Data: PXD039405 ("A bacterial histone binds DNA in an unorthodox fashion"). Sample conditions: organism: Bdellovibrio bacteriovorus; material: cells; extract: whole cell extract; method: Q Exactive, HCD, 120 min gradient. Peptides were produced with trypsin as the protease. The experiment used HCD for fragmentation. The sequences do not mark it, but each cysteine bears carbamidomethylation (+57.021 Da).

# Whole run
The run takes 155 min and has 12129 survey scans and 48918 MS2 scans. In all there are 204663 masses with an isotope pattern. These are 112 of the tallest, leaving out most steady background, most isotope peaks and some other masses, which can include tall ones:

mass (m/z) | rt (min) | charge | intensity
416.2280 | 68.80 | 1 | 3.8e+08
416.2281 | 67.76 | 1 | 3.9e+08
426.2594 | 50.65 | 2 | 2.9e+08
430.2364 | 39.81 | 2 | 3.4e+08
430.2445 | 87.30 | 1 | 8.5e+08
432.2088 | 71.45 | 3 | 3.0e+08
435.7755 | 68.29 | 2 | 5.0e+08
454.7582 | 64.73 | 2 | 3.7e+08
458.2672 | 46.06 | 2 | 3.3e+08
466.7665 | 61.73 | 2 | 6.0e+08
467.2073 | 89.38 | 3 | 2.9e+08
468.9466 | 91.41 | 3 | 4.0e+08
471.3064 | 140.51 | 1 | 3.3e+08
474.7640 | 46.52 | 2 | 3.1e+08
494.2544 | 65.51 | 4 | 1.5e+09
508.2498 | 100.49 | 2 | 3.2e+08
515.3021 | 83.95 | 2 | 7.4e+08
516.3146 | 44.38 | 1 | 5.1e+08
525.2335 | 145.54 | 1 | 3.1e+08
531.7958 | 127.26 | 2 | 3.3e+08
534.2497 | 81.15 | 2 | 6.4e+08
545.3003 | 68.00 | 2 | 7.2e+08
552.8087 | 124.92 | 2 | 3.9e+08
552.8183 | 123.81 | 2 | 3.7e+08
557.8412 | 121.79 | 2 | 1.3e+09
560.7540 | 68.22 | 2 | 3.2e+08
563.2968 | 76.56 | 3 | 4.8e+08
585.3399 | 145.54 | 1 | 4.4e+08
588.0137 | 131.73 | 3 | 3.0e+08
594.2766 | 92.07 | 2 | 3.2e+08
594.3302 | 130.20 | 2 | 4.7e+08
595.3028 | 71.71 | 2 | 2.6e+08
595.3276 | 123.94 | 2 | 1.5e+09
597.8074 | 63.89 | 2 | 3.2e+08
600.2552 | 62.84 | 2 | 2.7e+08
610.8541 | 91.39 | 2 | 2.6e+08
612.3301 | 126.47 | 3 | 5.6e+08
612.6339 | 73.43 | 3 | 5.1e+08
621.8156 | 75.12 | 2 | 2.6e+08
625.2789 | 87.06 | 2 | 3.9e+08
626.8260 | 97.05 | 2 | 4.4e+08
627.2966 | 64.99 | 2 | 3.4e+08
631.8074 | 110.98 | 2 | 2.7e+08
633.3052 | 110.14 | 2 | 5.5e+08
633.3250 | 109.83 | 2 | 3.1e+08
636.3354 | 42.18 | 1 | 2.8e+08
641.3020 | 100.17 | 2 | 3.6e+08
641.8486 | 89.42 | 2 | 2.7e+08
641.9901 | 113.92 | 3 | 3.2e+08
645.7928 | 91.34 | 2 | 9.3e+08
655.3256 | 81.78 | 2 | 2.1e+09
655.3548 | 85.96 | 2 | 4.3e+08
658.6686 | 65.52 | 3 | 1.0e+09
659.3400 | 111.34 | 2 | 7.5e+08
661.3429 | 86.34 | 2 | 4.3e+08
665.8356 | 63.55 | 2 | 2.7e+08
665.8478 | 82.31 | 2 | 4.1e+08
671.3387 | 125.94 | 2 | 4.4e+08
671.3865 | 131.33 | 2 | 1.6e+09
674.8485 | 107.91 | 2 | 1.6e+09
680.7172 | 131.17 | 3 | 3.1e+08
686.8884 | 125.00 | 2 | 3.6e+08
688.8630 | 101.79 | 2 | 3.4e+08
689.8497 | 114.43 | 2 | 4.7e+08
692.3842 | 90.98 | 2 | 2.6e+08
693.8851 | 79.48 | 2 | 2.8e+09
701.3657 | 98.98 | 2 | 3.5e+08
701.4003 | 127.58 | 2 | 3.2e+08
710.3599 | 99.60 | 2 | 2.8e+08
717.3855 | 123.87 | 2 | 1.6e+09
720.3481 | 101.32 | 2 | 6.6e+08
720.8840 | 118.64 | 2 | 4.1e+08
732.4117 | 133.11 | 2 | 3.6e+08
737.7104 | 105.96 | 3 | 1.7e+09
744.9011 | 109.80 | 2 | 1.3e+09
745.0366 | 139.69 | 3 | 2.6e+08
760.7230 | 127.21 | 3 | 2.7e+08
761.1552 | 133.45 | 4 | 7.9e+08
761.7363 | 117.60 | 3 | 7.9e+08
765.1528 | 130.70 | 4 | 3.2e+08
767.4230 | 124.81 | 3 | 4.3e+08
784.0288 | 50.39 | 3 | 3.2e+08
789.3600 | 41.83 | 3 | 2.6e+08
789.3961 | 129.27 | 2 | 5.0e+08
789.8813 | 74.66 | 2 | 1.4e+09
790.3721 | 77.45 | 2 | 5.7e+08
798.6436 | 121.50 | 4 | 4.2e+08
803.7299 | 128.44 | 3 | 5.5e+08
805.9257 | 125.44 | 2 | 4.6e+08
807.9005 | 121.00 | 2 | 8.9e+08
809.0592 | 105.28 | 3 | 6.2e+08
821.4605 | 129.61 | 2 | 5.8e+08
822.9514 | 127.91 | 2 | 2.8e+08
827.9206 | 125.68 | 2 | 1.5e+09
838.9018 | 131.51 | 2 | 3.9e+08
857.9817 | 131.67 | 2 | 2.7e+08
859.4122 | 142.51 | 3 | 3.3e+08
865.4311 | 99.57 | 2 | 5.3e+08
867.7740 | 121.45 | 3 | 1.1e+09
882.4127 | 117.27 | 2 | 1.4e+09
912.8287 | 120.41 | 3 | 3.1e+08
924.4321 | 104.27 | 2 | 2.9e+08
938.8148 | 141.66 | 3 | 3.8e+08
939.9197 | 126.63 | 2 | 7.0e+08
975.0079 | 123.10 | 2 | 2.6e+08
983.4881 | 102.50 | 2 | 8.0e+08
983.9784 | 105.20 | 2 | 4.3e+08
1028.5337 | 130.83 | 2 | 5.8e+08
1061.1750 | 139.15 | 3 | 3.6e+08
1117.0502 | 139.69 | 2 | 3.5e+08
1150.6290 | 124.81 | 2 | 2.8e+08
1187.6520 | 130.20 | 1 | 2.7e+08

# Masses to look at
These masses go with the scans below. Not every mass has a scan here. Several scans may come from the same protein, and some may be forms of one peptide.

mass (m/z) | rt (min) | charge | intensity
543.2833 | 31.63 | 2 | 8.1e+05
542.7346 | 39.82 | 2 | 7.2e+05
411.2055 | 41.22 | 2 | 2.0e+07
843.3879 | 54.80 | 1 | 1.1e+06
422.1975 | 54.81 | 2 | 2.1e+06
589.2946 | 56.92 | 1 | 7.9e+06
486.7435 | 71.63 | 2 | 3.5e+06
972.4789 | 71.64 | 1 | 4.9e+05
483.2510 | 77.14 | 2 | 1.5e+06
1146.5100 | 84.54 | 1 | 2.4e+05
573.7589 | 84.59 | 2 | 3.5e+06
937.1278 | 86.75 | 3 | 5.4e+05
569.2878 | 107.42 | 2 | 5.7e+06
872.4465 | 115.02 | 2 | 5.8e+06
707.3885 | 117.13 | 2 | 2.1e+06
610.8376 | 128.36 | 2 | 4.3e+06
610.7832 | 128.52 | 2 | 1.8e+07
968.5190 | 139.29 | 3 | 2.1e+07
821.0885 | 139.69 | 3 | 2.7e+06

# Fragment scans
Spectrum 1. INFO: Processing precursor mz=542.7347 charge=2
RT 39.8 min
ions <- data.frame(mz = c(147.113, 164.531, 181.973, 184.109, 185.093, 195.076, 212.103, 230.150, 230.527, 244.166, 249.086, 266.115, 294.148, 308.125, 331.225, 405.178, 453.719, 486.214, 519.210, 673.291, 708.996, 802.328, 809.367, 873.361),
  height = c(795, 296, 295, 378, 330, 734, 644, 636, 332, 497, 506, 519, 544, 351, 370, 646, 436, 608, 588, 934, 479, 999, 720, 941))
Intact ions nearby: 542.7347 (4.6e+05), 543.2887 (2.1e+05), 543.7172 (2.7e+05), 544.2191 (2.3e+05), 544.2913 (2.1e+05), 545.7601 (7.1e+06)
Peak labels:
mz,ion
147.113,y1+
294.148,y2+
673.291,y5+
802.328,y6+
873.361,y7+
212.103,b2+
230.150,y2-CH4SO+
405.178,y3-H2O+
809.367,y7-CH4SO+
195.076,b2-NH3+
266.115,b3-NH3+
184.109,a2+
Best candidate: NPAESYEM[+15.9949]K
Confidence: very strong, 99%
Protein: Uncharacterized protein TP-0789 domain-containing protein (Bd3159, Q6MIJ7)

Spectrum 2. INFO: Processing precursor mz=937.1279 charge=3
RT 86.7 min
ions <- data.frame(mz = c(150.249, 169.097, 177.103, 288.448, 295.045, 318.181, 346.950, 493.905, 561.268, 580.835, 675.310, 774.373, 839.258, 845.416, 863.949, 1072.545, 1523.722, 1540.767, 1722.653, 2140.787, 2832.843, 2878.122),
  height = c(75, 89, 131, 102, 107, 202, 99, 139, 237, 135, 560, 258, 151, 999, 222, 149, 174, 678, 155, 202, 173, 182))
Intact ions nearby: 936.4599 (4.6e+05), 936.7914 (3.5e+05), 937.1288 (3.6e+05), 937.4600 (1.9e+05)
Peak labels: no assignments
Best candidate: unknown

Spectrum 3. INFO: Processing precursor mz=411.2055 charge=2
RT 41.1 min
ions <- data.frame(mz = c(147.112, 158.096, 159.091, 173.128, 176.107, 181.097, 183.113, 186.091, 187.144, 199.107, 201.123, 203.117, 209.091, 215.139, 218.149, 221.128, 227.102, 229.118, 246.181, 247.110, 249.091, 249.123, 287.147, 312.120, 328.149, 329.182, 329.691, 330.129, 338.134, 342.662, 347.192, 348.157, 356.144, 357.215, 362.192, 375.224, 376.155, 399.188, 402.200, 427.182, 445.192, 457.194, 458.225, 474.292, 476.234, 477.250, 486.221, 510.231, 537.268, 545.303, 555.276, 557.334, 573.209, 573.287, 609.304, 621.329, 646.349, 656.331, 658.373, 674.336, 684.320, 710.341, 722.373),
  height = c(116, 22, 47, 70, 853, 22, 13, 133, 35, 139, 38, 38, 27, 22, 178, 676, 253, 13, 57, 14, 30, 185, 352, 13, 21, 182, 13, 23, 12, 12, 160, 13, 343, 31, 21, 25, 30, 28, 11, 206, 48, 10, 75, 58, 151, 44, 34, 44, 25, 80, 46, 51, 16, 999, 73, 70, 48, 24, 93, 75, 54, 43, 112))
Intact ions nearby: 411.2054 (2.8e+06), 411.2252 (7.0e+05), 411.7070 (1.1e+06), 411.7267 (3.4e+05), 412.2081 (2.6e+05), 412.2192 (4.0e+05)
Peak labels:
mz,ion
147.112,y1+
218.149,y2+
347.192,y3+
476.234,y4+
573.287,y5+
287.147,y5++
674.336,y6+
249.123,b2+
201.123,y2-NH3+
329.182,y3-H2O+
458.225,y4-H2O+
555.276,y5-H2O+
221.128,a2+
402.200,precursor-H2O++
181.097,int. TP-H2O
199.107,int. TP
209.091,int. PE-H2O
227.102,int. PE
312.120,int. EEA-H2O
328.149,int. TPE
330.129,int. EEA
338.134,int. PEE-H2O
356.144,int. PEE
427.182,int. PEEA
457.194,int. TPEE
Best candidate: FTPEEAK
Confidence: very strong, 99%
Protein: Putative methyl accepting chemotaxis protein (Bd1873, Q6MLY0)
Probable co-eluting peptide: VTM[+15.9949]VEVK, 2+, precursor 411.23. Ions: y2+ 246.181, b3+ 348.157, y3+ 375.224, y4+ 474.292, y5+ 621.329, y6+ 722.373

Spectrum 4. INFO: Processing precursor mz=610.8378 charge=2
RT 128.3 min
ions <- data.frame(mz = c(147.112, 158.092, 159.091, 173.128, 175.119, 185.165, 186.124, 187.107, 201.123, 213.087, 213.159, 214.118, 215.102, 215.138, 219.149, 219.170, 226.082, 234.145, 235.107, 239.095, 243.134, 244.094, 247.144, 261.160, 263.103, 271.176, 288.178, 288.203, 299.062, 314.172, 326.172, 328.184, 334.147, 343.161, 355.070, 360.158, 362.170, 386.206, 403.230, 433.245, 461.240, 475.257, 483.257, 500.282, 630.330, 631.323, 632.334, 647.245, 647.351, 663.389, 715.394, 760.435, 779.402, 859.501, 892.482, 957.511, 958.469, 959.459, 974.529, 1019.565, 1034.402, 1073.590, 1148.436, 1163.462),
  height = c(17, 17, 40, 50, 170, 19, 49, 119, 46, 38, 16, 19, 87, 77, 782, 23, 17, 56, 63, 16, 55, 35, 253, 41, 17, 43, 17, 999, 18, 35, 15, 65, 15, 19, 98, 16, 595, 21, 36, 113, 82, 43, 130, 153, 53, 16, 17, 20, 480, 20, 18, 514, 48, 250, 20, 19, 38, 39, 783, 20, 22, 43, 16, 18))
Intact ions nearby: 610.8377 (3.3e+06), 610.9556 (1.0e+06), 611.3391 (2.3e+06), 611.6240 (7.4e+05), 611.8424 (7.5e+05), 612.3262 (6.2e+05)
Peak labels:
mz,ion
175.119,y1+
288.203,y2+
403.230,y3+
500.282,y4+
647.351,y5+
760.435,y6+
859.501,y7+
974.529,y8+
1073.590,y9+
247.144,b2+
362.170,b3+
461.240,b4+
158.092,y1-NH3+
271.176,y2-NH3+
386.206,y3-NH3+
483.257,y4-NH3+
630.330,y5-NH3+
957.511,y8-NH3+
219.149,a2+
433.245,a4+
185.165,int. VI-CO
187.107,int. VD-CO
213.087,int. PD
213.159,int. VI
215.102,int. VD
261.160,int. IF
314.172,int. VDV
326.172,int. PDI
328.184,int. DVI
360.158,int. FPD
475.257,int. DVIF
Best candidate: FVDVIFPDIR
Confidence: very strong, 99%
Protein: PilZ domain-containing protein (Bd2059, Q6MLF2)

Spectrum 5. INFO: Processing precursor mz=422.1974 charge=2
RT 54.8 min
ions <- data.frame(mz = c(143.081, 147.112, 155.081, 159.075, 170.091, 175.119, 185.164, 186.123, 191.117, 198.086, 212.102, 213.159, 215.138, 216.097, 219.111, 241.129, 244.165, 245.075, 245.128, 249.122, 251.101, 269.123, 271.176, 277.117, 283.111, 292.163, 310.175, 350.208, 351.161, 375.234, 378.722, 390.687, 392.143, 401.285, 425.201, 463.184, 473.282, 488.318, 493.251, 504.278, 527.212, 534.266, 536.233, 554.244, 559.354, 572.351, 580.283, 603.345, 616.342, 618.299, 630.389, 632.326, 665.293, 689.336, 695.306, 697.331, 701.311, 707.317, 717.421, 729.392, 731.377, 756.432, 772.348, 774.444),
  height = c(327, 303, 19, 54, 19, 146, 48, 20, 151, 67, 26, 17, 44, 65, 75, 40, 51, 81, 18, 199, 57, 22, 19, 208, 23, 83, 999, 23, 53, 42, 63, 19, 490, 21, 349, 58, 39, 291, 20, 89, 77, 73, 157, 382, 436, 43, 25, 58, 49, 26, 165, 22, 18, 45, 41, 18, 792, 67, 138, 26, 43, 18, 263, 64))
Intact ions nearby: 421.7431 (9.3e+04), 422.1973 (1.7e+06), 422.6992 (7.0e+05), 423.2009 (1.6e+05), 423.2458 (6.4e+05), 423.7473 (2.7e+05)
Peak labels:
mz,ion
147.112,y1+
310.175,y2+
425.201,y3+
554.244,y4+
701.311,y5+
351.161,y5++
772.348,y6+
143.081,b2+
292.163,y2-H2O+
536.233,y4-H2O+
191.117,int. AF-CO
219.111,int. AF
245.075,int. ED
249.122,int. FE-CO
277.117,int. FE
392.143,int. FED
463.184,int. AFED
Best candidate: AAFEDYK
Confidence: very strong, 99%
Protein: Uncharacterized protein TP-0789 domain-containing protein (Bd3159, Q6MIJ7)

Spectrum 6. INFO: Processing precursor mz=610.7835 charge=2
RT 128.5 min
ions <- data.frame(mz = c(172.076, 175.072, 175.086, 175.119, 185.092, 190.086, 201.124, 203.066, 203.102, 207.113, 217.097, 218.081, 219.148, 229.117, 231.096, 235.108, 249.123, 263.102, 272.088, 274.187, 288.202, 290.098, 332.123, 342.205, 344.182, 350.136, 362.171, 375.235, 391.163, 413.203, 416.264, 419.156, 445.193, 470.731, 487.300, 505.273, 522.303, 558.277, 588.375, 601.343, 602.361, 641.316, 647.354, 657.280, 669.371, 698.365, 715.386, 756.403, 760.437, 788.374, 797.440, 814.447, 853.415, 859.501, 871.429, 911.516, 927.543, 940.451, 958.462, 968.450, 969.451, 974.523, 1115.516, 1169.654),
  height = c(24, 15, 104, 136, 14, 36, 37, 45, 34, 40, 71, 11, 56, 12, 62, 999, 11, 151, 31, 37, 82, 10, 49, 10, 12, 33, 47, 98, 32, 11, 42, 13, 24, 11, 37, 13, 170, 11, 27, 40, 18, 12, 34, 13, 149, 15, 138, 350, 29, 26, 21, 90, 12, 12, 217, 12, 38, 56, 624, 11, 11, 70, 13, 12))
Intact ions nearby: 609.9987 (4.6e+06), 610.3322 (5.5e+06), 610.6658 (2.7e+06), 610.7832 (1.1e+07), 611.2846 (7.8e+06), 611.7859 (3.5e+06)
Peak labels:
mz,ion
175.119,y1+
274.187,y2+
375.235,y3+
522.303,y4+
669.371,y5+
756.403,y6+
871.429,y7+
958.462,y8+
263.102,b2+
350.136,b3+
505.273,y4-NH3+
853.415,y7-H2O+
940.451,y8-H2O+
470.731,y8-H2O++
332.123,b3-H2O+
235.108,a2+
175.072,int. SD-CO
201.124,int. TV
203.066,int. SD
249.123,int. FT
272.088,int. SDS-H2O
290.098,int. SDS
Best candidate: DFSDSFFTVR
Confidence: very strong, 99%
Protein: Uncharacterized protein TP-0789 domain-containing protein (Bd3159, Q6MIJ7)
Probable co-eluting peptide: FVDVIFPDIR, 2+, precursor 610.84. Ions: y2+ 288.202, b3+ 362.171, y5+ 647.354, y6+ 760.437, y7+ 859.501, y8+ 974.523

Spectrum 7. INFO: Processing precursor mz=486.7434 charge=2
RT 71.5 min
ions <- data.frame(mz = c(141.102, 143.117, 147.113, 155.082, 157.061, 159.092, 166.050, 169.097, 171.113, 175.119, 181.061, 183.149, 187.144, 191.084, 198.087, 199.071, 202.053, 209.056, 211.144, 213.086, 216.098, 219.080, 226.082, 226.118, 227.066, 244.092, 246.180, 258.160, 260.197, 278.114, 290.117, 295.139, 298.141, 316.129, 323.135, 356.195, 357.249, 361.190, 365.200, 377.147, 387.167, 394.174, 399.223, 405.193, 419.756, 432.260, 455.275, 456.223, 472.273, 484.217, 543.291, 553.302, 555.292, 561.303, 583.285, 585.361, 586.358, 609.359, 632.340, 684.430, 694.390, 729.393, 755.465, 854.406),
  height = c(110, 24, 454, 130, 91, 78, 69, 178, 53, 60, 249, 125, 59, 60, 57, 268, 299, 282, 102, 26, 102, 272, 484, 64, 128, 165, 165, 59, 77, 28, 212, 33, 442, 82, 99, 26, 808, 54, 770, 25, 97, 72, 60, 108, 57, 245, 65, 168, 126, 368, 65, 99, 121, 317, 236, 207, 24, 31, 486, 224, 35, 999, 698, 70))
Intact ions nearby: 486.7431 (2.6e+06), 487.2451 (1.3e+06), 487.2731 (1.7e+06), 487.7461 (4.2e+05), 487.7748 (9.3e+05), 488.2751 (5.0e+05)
Peak labels:
mz,ion
147.113,y1+
246.180,y2+
432.260,y3+
561.303,y4+
632.340,y5+
729.393,y6+
365.200,y6++
244.092,b2+
543.291,y4-H2O+
356.195,y6-H2O++
226.082,b2-H2O+
227.066,b2-NH3+
323.135,b3-H2O+
394.174,b4-H2O+
216.098,a2+
298.141,int. PAE
387.167,int. AEW
484.217,int. PAEW
583.285,int. PAEWV
159.092,imm W
Best candidate: ENPAEWVK
Confidence: very strong, 99%
Protein: Uncharacterized protein TP-0789 domain-containing protein (Bd3159, Q6MIJ7)

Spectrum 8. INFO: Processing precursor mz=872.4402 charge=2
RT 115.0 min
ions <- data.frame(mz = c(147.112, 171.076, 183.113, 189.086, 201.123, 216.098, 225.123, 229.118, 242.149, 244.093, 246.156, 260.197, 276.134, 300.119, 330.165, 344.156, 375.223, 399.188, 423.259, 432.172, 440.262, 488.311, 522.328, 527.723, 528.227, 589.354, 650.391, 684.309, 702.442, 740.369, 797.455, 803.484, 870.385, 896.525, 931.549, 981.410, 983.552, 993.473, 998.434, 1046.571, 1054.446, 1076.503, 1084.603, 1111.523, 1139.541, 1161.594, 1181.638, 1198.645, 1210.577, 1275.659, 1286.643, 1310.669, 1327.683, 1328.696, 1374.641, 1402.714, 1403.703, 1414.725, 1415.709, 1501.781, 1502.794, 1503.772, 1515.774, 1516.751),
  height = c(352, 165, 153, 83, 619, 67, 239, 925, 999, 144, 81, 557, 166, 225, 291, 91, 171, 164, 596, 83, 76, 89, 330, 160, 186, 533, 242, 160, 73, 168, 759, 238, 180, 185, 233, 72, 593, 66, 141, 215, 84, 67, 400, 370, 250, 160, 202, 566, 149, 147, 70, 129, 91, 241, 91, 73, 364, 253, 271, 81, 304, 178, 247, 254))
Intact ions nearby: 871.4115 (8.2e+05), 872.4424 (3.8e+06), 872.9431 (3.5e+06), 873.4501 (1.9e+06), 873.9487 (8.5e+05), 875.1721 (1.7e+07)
Peak labels:
mz,ion
147.112,y1+
260.197,y2+
423.259,y3+
522.328,y4+
650.391,y5+
797.455,y6+
896.525,y7+
983.552,y8+
1084.603,y9+
1198.645,y10+
1327.683,y11+
1414.725,y12+
1515.774,y13+
229.118,b2+
330.165,b3+
1310.669,y11-NH3+
399.188,b4-H2O+
528.227,b5-H2O+
201.123,a2+
171.076,int. TS-H2O
189.086,int. TS
216.098,int. NT
244.093,int. EN
276.134,int. FQ
432.172,int. TSEN
Best candidate: VETSENTSVFQVYLK
Confidence: very strong, 99%
Protein: Uncharacterized protein TP-0789 domain-containing protein (Bd3159, Q6MIJ7)

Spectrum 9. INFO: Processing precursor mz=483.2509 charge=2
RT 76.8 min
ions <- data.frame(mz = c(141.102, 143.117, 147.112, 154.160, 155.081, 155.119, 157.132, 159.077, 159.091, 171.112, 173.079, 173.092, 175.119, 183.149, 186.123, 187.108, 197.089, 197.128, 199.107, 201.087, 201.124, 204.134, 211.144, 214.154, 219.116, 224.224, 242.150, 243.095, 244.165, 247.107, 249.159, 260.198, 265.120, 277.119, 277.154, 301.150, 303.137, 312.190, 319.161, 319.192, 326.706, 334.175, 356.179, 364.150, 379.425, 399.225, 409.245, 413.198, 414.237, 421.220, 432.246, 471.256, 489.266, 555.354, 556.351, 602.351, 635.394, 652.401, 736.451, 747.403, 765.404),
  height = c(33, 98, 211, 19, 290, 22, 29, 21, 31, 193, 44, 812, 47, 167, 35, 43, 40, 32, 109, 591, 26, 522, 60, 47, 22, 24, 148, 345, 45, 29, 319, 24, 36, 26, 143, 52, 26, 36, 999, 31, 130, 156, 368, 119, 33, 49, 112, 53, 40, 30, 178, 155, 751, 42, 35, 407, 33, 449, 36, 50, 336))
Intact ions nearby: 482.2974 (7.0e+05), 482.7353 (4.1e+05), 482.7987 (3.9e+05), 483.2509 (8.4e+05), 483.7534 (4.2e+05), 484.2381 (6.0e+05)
Peak labels:
mz,ion
147.112,y1+
204.134,y2+
319.161,y3+
432.246,y4+
489.266,y5+
602.351,y6+
201.087,b2+
364.150,b3+
186.123,y2-H2O+
187.108,y2-NH3+
301.150,y3-H2O+
414.237,y4-H2O+
173.092,a2+
143.117,int. LG-CO
171.112,int. LG
249.159,int. YL-CO
277.154,int. YL
334.175,int. YLG
399.225,int. LGLN[+0.9840]
Best candidate: AEYLGLN[+0.9840]GK
Confidence: very strong, 99%
Protein: Uncharacterized protein TP-0789 domain-containing protein (Bd3159, Q6MIJ7)

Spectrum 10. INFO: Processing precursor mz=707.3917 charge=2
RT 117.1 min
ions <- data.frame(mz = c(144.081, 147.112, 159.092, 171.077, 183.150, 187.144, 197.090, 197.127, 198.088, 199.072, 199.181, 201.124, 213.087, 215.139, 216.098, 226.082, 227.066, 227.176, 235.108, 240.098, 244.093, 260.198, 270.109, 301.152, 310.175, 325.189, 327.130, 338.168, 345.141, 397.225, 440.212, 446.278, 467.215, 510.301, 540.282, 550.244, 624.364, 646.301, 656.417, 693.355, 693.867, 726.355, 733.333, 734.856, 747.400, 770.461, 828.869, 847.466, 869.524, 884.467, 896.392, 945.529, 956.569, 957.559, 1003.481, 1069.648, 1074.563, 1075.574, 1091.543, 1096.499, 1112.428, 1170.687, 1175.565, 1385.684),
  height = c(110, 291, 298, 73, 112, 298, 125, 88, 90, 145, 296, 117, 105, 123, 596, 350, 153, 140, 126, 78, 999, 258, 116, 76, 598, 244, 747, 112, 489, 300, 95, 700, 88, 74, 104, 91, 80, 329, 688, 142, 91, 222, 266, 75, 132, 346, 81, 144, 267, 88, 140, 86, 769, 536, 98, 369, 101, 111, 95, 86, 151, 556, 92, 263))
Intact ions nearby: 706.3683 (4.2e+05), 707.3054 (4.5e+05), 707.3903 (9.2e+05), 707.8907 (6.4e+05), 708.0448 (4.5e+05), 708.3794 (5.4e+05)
Peak labels:
mz,ion
147.112,y1+
260.198,y2+
446.278,y3+
656.417,y5+
770.461,y6+
869.524,y7+
956.569,y8+
1069.648,y9+
1170.687,y10+
244.093,b2+
345.141,b3+
226.082,b2-H2O+
227.066,b2-NH3+
327.130,b3-H2O+
440.212,b4-H2O+
216.098,a2+
187.144,int. TL-CO
201.124,int. LS
215.139,int. TL
301.152,int. SVN
325.189,int. NPI
397.225,int. PIW
159.092,imm W
Best candidate: NETLSVNPIWIK
Confidence: very strong, 99%
Protein: Uncharacterized protein (Bd0114, Q6MRH0)

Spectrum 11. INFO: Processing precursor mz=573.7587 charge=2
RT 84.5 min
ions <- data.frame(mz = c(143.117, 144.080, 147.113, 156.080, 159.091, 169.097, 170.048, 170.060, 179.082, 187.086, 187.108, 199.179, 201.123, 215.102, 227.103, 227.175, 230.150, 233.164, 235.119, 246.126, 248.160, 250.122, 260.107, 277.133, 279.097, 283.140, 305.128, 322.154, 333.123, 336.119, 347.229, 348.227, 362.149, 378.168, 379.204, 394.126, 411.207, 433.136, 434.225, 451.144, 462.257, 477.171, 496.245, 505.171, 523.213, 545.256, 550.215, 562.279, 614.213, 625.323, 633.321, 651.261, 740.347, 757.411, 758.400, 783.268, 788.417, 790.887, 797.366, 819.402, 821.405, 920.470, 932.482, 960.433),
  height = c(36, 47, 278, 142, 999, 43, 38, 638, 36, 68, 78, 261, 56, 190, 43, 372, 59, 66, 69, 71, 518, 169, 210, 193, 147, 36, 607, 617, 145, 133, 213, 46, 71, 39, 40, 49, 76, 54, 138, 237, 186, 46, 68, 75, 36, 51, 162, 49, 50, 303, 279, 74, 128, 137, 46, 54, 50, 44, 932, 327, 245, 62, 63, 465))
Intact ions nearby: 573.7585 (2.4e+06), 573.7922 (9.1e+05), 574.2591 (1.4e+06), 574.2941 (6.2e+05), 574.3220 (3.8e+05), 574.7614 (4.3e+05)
Peak labels:
mz,ion
147.113,y1+
248.160,y2+
347.229,y3+
462.257,y4+
625.323,y5+
740.347,y6+
797.366,y7+
960.433,y8+
230.150,y2-H2O+
322.154,a2+
187.108,int. DV-CO
201.123,int. VT
215.102,int. DV
279.097,int. DY
336.119,int. YGD
378.168,int. YDV
394.126,int. DYD
451.144,int. GDYD
159.091,imm W
Best candidate: WYGDYDVTK
Confidence: very strong, 99%
Protein: Uncharacterized protein TP-0789 domain-containing protein (Bd3159, Q6MIJ7)

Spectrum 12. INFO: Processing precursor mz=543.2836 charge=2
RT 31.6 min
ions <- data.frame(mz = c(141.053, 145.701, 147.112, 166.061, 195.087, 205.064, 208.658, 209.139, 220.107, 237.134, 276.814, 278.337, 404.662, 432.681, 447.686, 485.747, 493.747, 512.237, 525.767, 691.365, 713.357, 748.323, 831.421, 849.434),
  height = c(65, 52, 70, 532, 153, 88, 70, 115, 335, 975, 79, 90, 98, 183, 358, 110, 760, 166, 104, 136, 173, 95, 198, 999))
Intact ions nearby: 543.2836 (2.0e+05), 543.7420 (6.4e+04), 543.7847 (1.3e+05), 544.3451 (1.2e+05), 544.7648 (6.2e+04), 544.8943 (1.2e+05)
Peak labels:
mz,ion
147.112,y1+
691.365,y6+
849.434,y8+
493.747,y9++
237.134,b2+
831.421,y8-H2O+
209.139,a2+
195.087,int. HG
Best candidate: VHGTLSENTK
Confidence: strong, 90%
Protein: Uncharacterized protein (Bd0114, Q6MRH0)

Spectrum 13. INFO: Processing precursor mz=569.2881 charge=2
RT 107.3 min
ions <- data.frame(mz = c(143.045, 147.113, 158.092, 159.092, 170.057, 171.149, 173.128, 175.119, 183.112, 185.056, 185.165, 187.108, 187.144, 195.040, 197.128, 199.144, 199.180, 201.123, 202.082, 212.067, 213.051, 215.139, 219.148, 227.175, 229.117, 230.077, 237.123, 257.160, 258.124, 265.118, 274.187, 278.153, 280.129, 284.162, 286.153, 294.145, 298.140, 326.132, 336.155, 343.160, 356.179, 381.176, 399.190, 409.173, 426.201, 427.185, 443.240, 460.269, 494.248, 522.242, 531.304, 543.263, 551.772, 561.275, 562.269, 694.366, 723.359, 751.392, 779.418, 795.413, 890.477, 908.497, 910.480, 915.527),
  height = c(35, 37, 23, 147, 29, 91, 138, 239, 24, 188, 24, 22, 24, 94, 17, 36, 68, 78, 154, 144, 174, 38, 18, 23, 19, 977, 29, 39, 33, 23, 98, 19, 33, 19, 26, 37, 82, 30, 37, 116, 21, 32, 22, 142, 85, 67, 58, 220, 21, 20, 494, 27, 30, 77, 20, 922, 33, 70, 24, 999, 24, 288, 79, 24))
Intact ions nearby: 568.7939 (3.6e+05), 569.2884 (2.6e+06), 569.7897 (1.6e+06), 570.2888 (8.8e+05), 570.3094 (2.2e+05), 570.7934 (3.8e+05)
Peak labels:
mz,ion
175.119,y1+
274.187,y2+
460.269,y3+
531.304,y4+
694.366,y5+
795.413,y6+
908.497,y7+
230.077,b2+
343.160,b3+
158.092,y1-NH3+
257.160,y2-NH3+
443.240,y3-NH3+
212.067,b2-H2O+
213.051,b2-NH3+
326.132,b3-NH3+
426.201,b4-H2O+
427.185,b4-NH3+
202.082,a2+
187.144,int. LT-CO
197.128,int. LT-H2O
215.139,int. LT
237.123,int. TY-CO
258.124,int. AW
265.118,int. TY
286.153,int. WV
336.155,int. TYA
159.092,imm W
Best candidate: DNLTYAWVR
Confidence: very strong, 99%
Protein: Uncharacterized protein TP-0789 domain-containing protein (Bd3159, Q6MIJ7)

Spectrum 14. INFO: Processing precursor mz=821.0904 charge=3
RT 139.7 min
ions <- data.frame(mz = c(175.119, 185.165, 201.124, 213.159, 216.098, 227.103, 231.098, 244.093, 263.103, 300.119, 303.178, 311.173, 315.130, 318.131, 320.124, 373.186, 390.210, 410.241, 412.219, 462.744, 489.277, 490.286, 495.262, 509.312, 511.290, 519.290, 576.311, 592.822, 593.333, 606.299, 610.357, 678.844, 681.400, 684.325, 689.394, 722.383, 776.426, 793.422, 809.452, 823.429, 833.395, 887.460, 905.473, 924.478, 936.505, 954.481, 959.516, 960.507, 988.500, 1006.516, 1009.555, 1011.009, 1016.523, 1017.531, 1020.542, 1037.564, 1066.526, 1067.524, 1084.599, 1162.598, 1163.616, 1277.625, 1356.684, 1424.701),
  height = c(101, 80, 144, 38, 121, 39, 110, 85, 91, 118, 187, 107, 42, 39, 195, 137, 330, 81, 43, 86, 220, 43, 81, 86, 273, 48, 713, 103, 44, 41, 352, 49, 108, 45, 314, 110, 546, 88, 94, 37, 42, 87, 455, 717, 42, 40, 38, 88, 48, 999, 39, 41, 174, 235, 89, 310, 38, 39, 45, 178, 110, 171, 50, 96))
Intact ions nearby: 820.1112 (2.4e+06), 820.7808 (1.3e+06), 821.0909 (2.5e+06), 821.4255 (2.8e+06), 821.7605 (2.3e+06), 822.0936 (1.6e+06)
Peak labels:
mz,ion
175.119,y1+
303.178,y3+
390.210,y4+
489.277,y5+
576.311,y6+
689.394,y7+
776.426,y8+
905.473,y9+
1006.516,y10+
1162.598,y12+
1277.625,y13+
1424.701,y14+
412.219,b4+
511.290,b5+
610.357,b6+
681.400,b7+
809.452,b8+
924.478,b9+
1037.564,b10+
1356.684,b13+
373.186,y4-NH3+
887.460,y9-H2O+
988.500,y10-H2O+
1016.523,y20-H2O++
593.333,b6-NH3+
1020.542,b10-NH3+
201.124,int. VT
216.098,int. SGA
231.098,int. TE
244.093,int. QD
263.103,int. FD
300.119,int. TES-H2O
311.173,int. PVN
315.130,int. AQD
318.131,int. TES
320.124,int. FDG
410.241,int. PVNV
509.312,int. PVNVV
Best candidate: TPVNVVAQDIFDGVTESISVSGAR
Confidence: strong, 95%
Protein: PilZ domain-containing protein (Bd2059, Q6MLF2)

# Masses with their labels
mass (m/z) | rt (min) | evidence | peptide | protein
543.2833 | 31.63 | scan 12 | VHGTLSENTK | Uncharacterized protein (Q6MRH0)
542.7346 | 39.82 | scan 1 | NPAESYEM[+15.9949]K | Uncharacterized protein TP-0789 domain-containing protein (Q6MIJ7)
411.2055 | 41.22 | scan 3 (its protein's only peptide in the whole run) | FTPEEAK | Putative methyl accepting chemotaxis protein (Q6MLY0) (rests on one peptide)
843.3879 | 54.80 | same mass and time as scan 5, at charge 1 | AAFEDYK | Uncharacterized protein TP-0789 domain-containing protein (Q6MIJ7)
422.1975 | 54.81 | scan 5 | AAFEDYK | Uncharacterized protein TP-0789 domain-containing protein (Q6MIJ7)
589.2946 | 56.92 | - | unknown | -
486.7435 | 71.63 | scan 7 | ENPAEWVK | Uncharacterized protein TP-0789 domain-containing protein (Q6MIJ7)
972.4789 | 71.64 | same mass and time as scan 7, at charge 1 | ENPAEWVK | Uncharacterized protein TP-0789 domain-containing protein (Q6MIJ7)
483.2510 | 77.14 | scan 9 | AEYLGLN[+0.9840]GK | Uncharacterized protein TP-0789 domain-containing protein (Q6MIJ7)
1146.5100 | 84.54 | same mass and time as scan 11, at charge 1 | WYGDYDVTK | Uncharacterized protein TP-0789 domain-containing protein (Q6MIJ7)
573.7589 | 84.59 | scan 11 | WYGDYDVTK | Uncharacterized protein TP-0789 domain-containing protein (Q6MIJ7)
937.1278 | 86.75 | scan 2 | unknown | -
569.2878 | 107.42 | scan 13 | DNLTYAWVR | Uncharacterized protein TP-0789 domain-containing protein (Q6MIJ7)
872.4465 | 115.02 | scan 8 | VETSENTSVFQVYLK | Uncharacterized protein TP-0789 domain-containing protein (Q6MIJ7)
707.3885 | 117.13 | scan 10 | NETLSVNPIWIK | Uncharacterized protein (Q6MRH0)
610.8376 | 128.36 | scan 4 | FVDVIFPDIR | PilZ domain-containing protein (Q6MLF2)
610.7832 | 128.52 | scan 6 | DFSDSFFTVR | Uncharacterized protein TP-0789 domain-containing protein (Q6MIJ7)
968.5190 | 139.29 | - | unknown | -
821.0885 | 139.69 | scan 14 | TPVNVVAQDIFDGVTESISVSGAR | PilZ domain-containing protein (Q6MLF2)

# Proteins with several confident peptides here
- Scans 1, 5, 6, 7, 8, 9, 11 and 13: 8 peptides of Uncharacterized protein TP-0789 domain-containing protein (Bd3159, Q6MIJ7). These scans cover residues 19-26, 33-41, 44-58, 118-126, 143-151, 164-172, 178-184 and 216-225 of its 231 residues.
- Scans 4 and 14: 2 peptides of PilZ domain-containing protein (Bd2059, Q6MLF2). These scans cover residues 150-173 and 188-197 of its 244 residues.
- Scans 10 and 12: 2 peptides of Uncharacterized protein (Bd0114, Q6MRH0). These scans cover residues 89-98 and 141-152 of its 168 residues.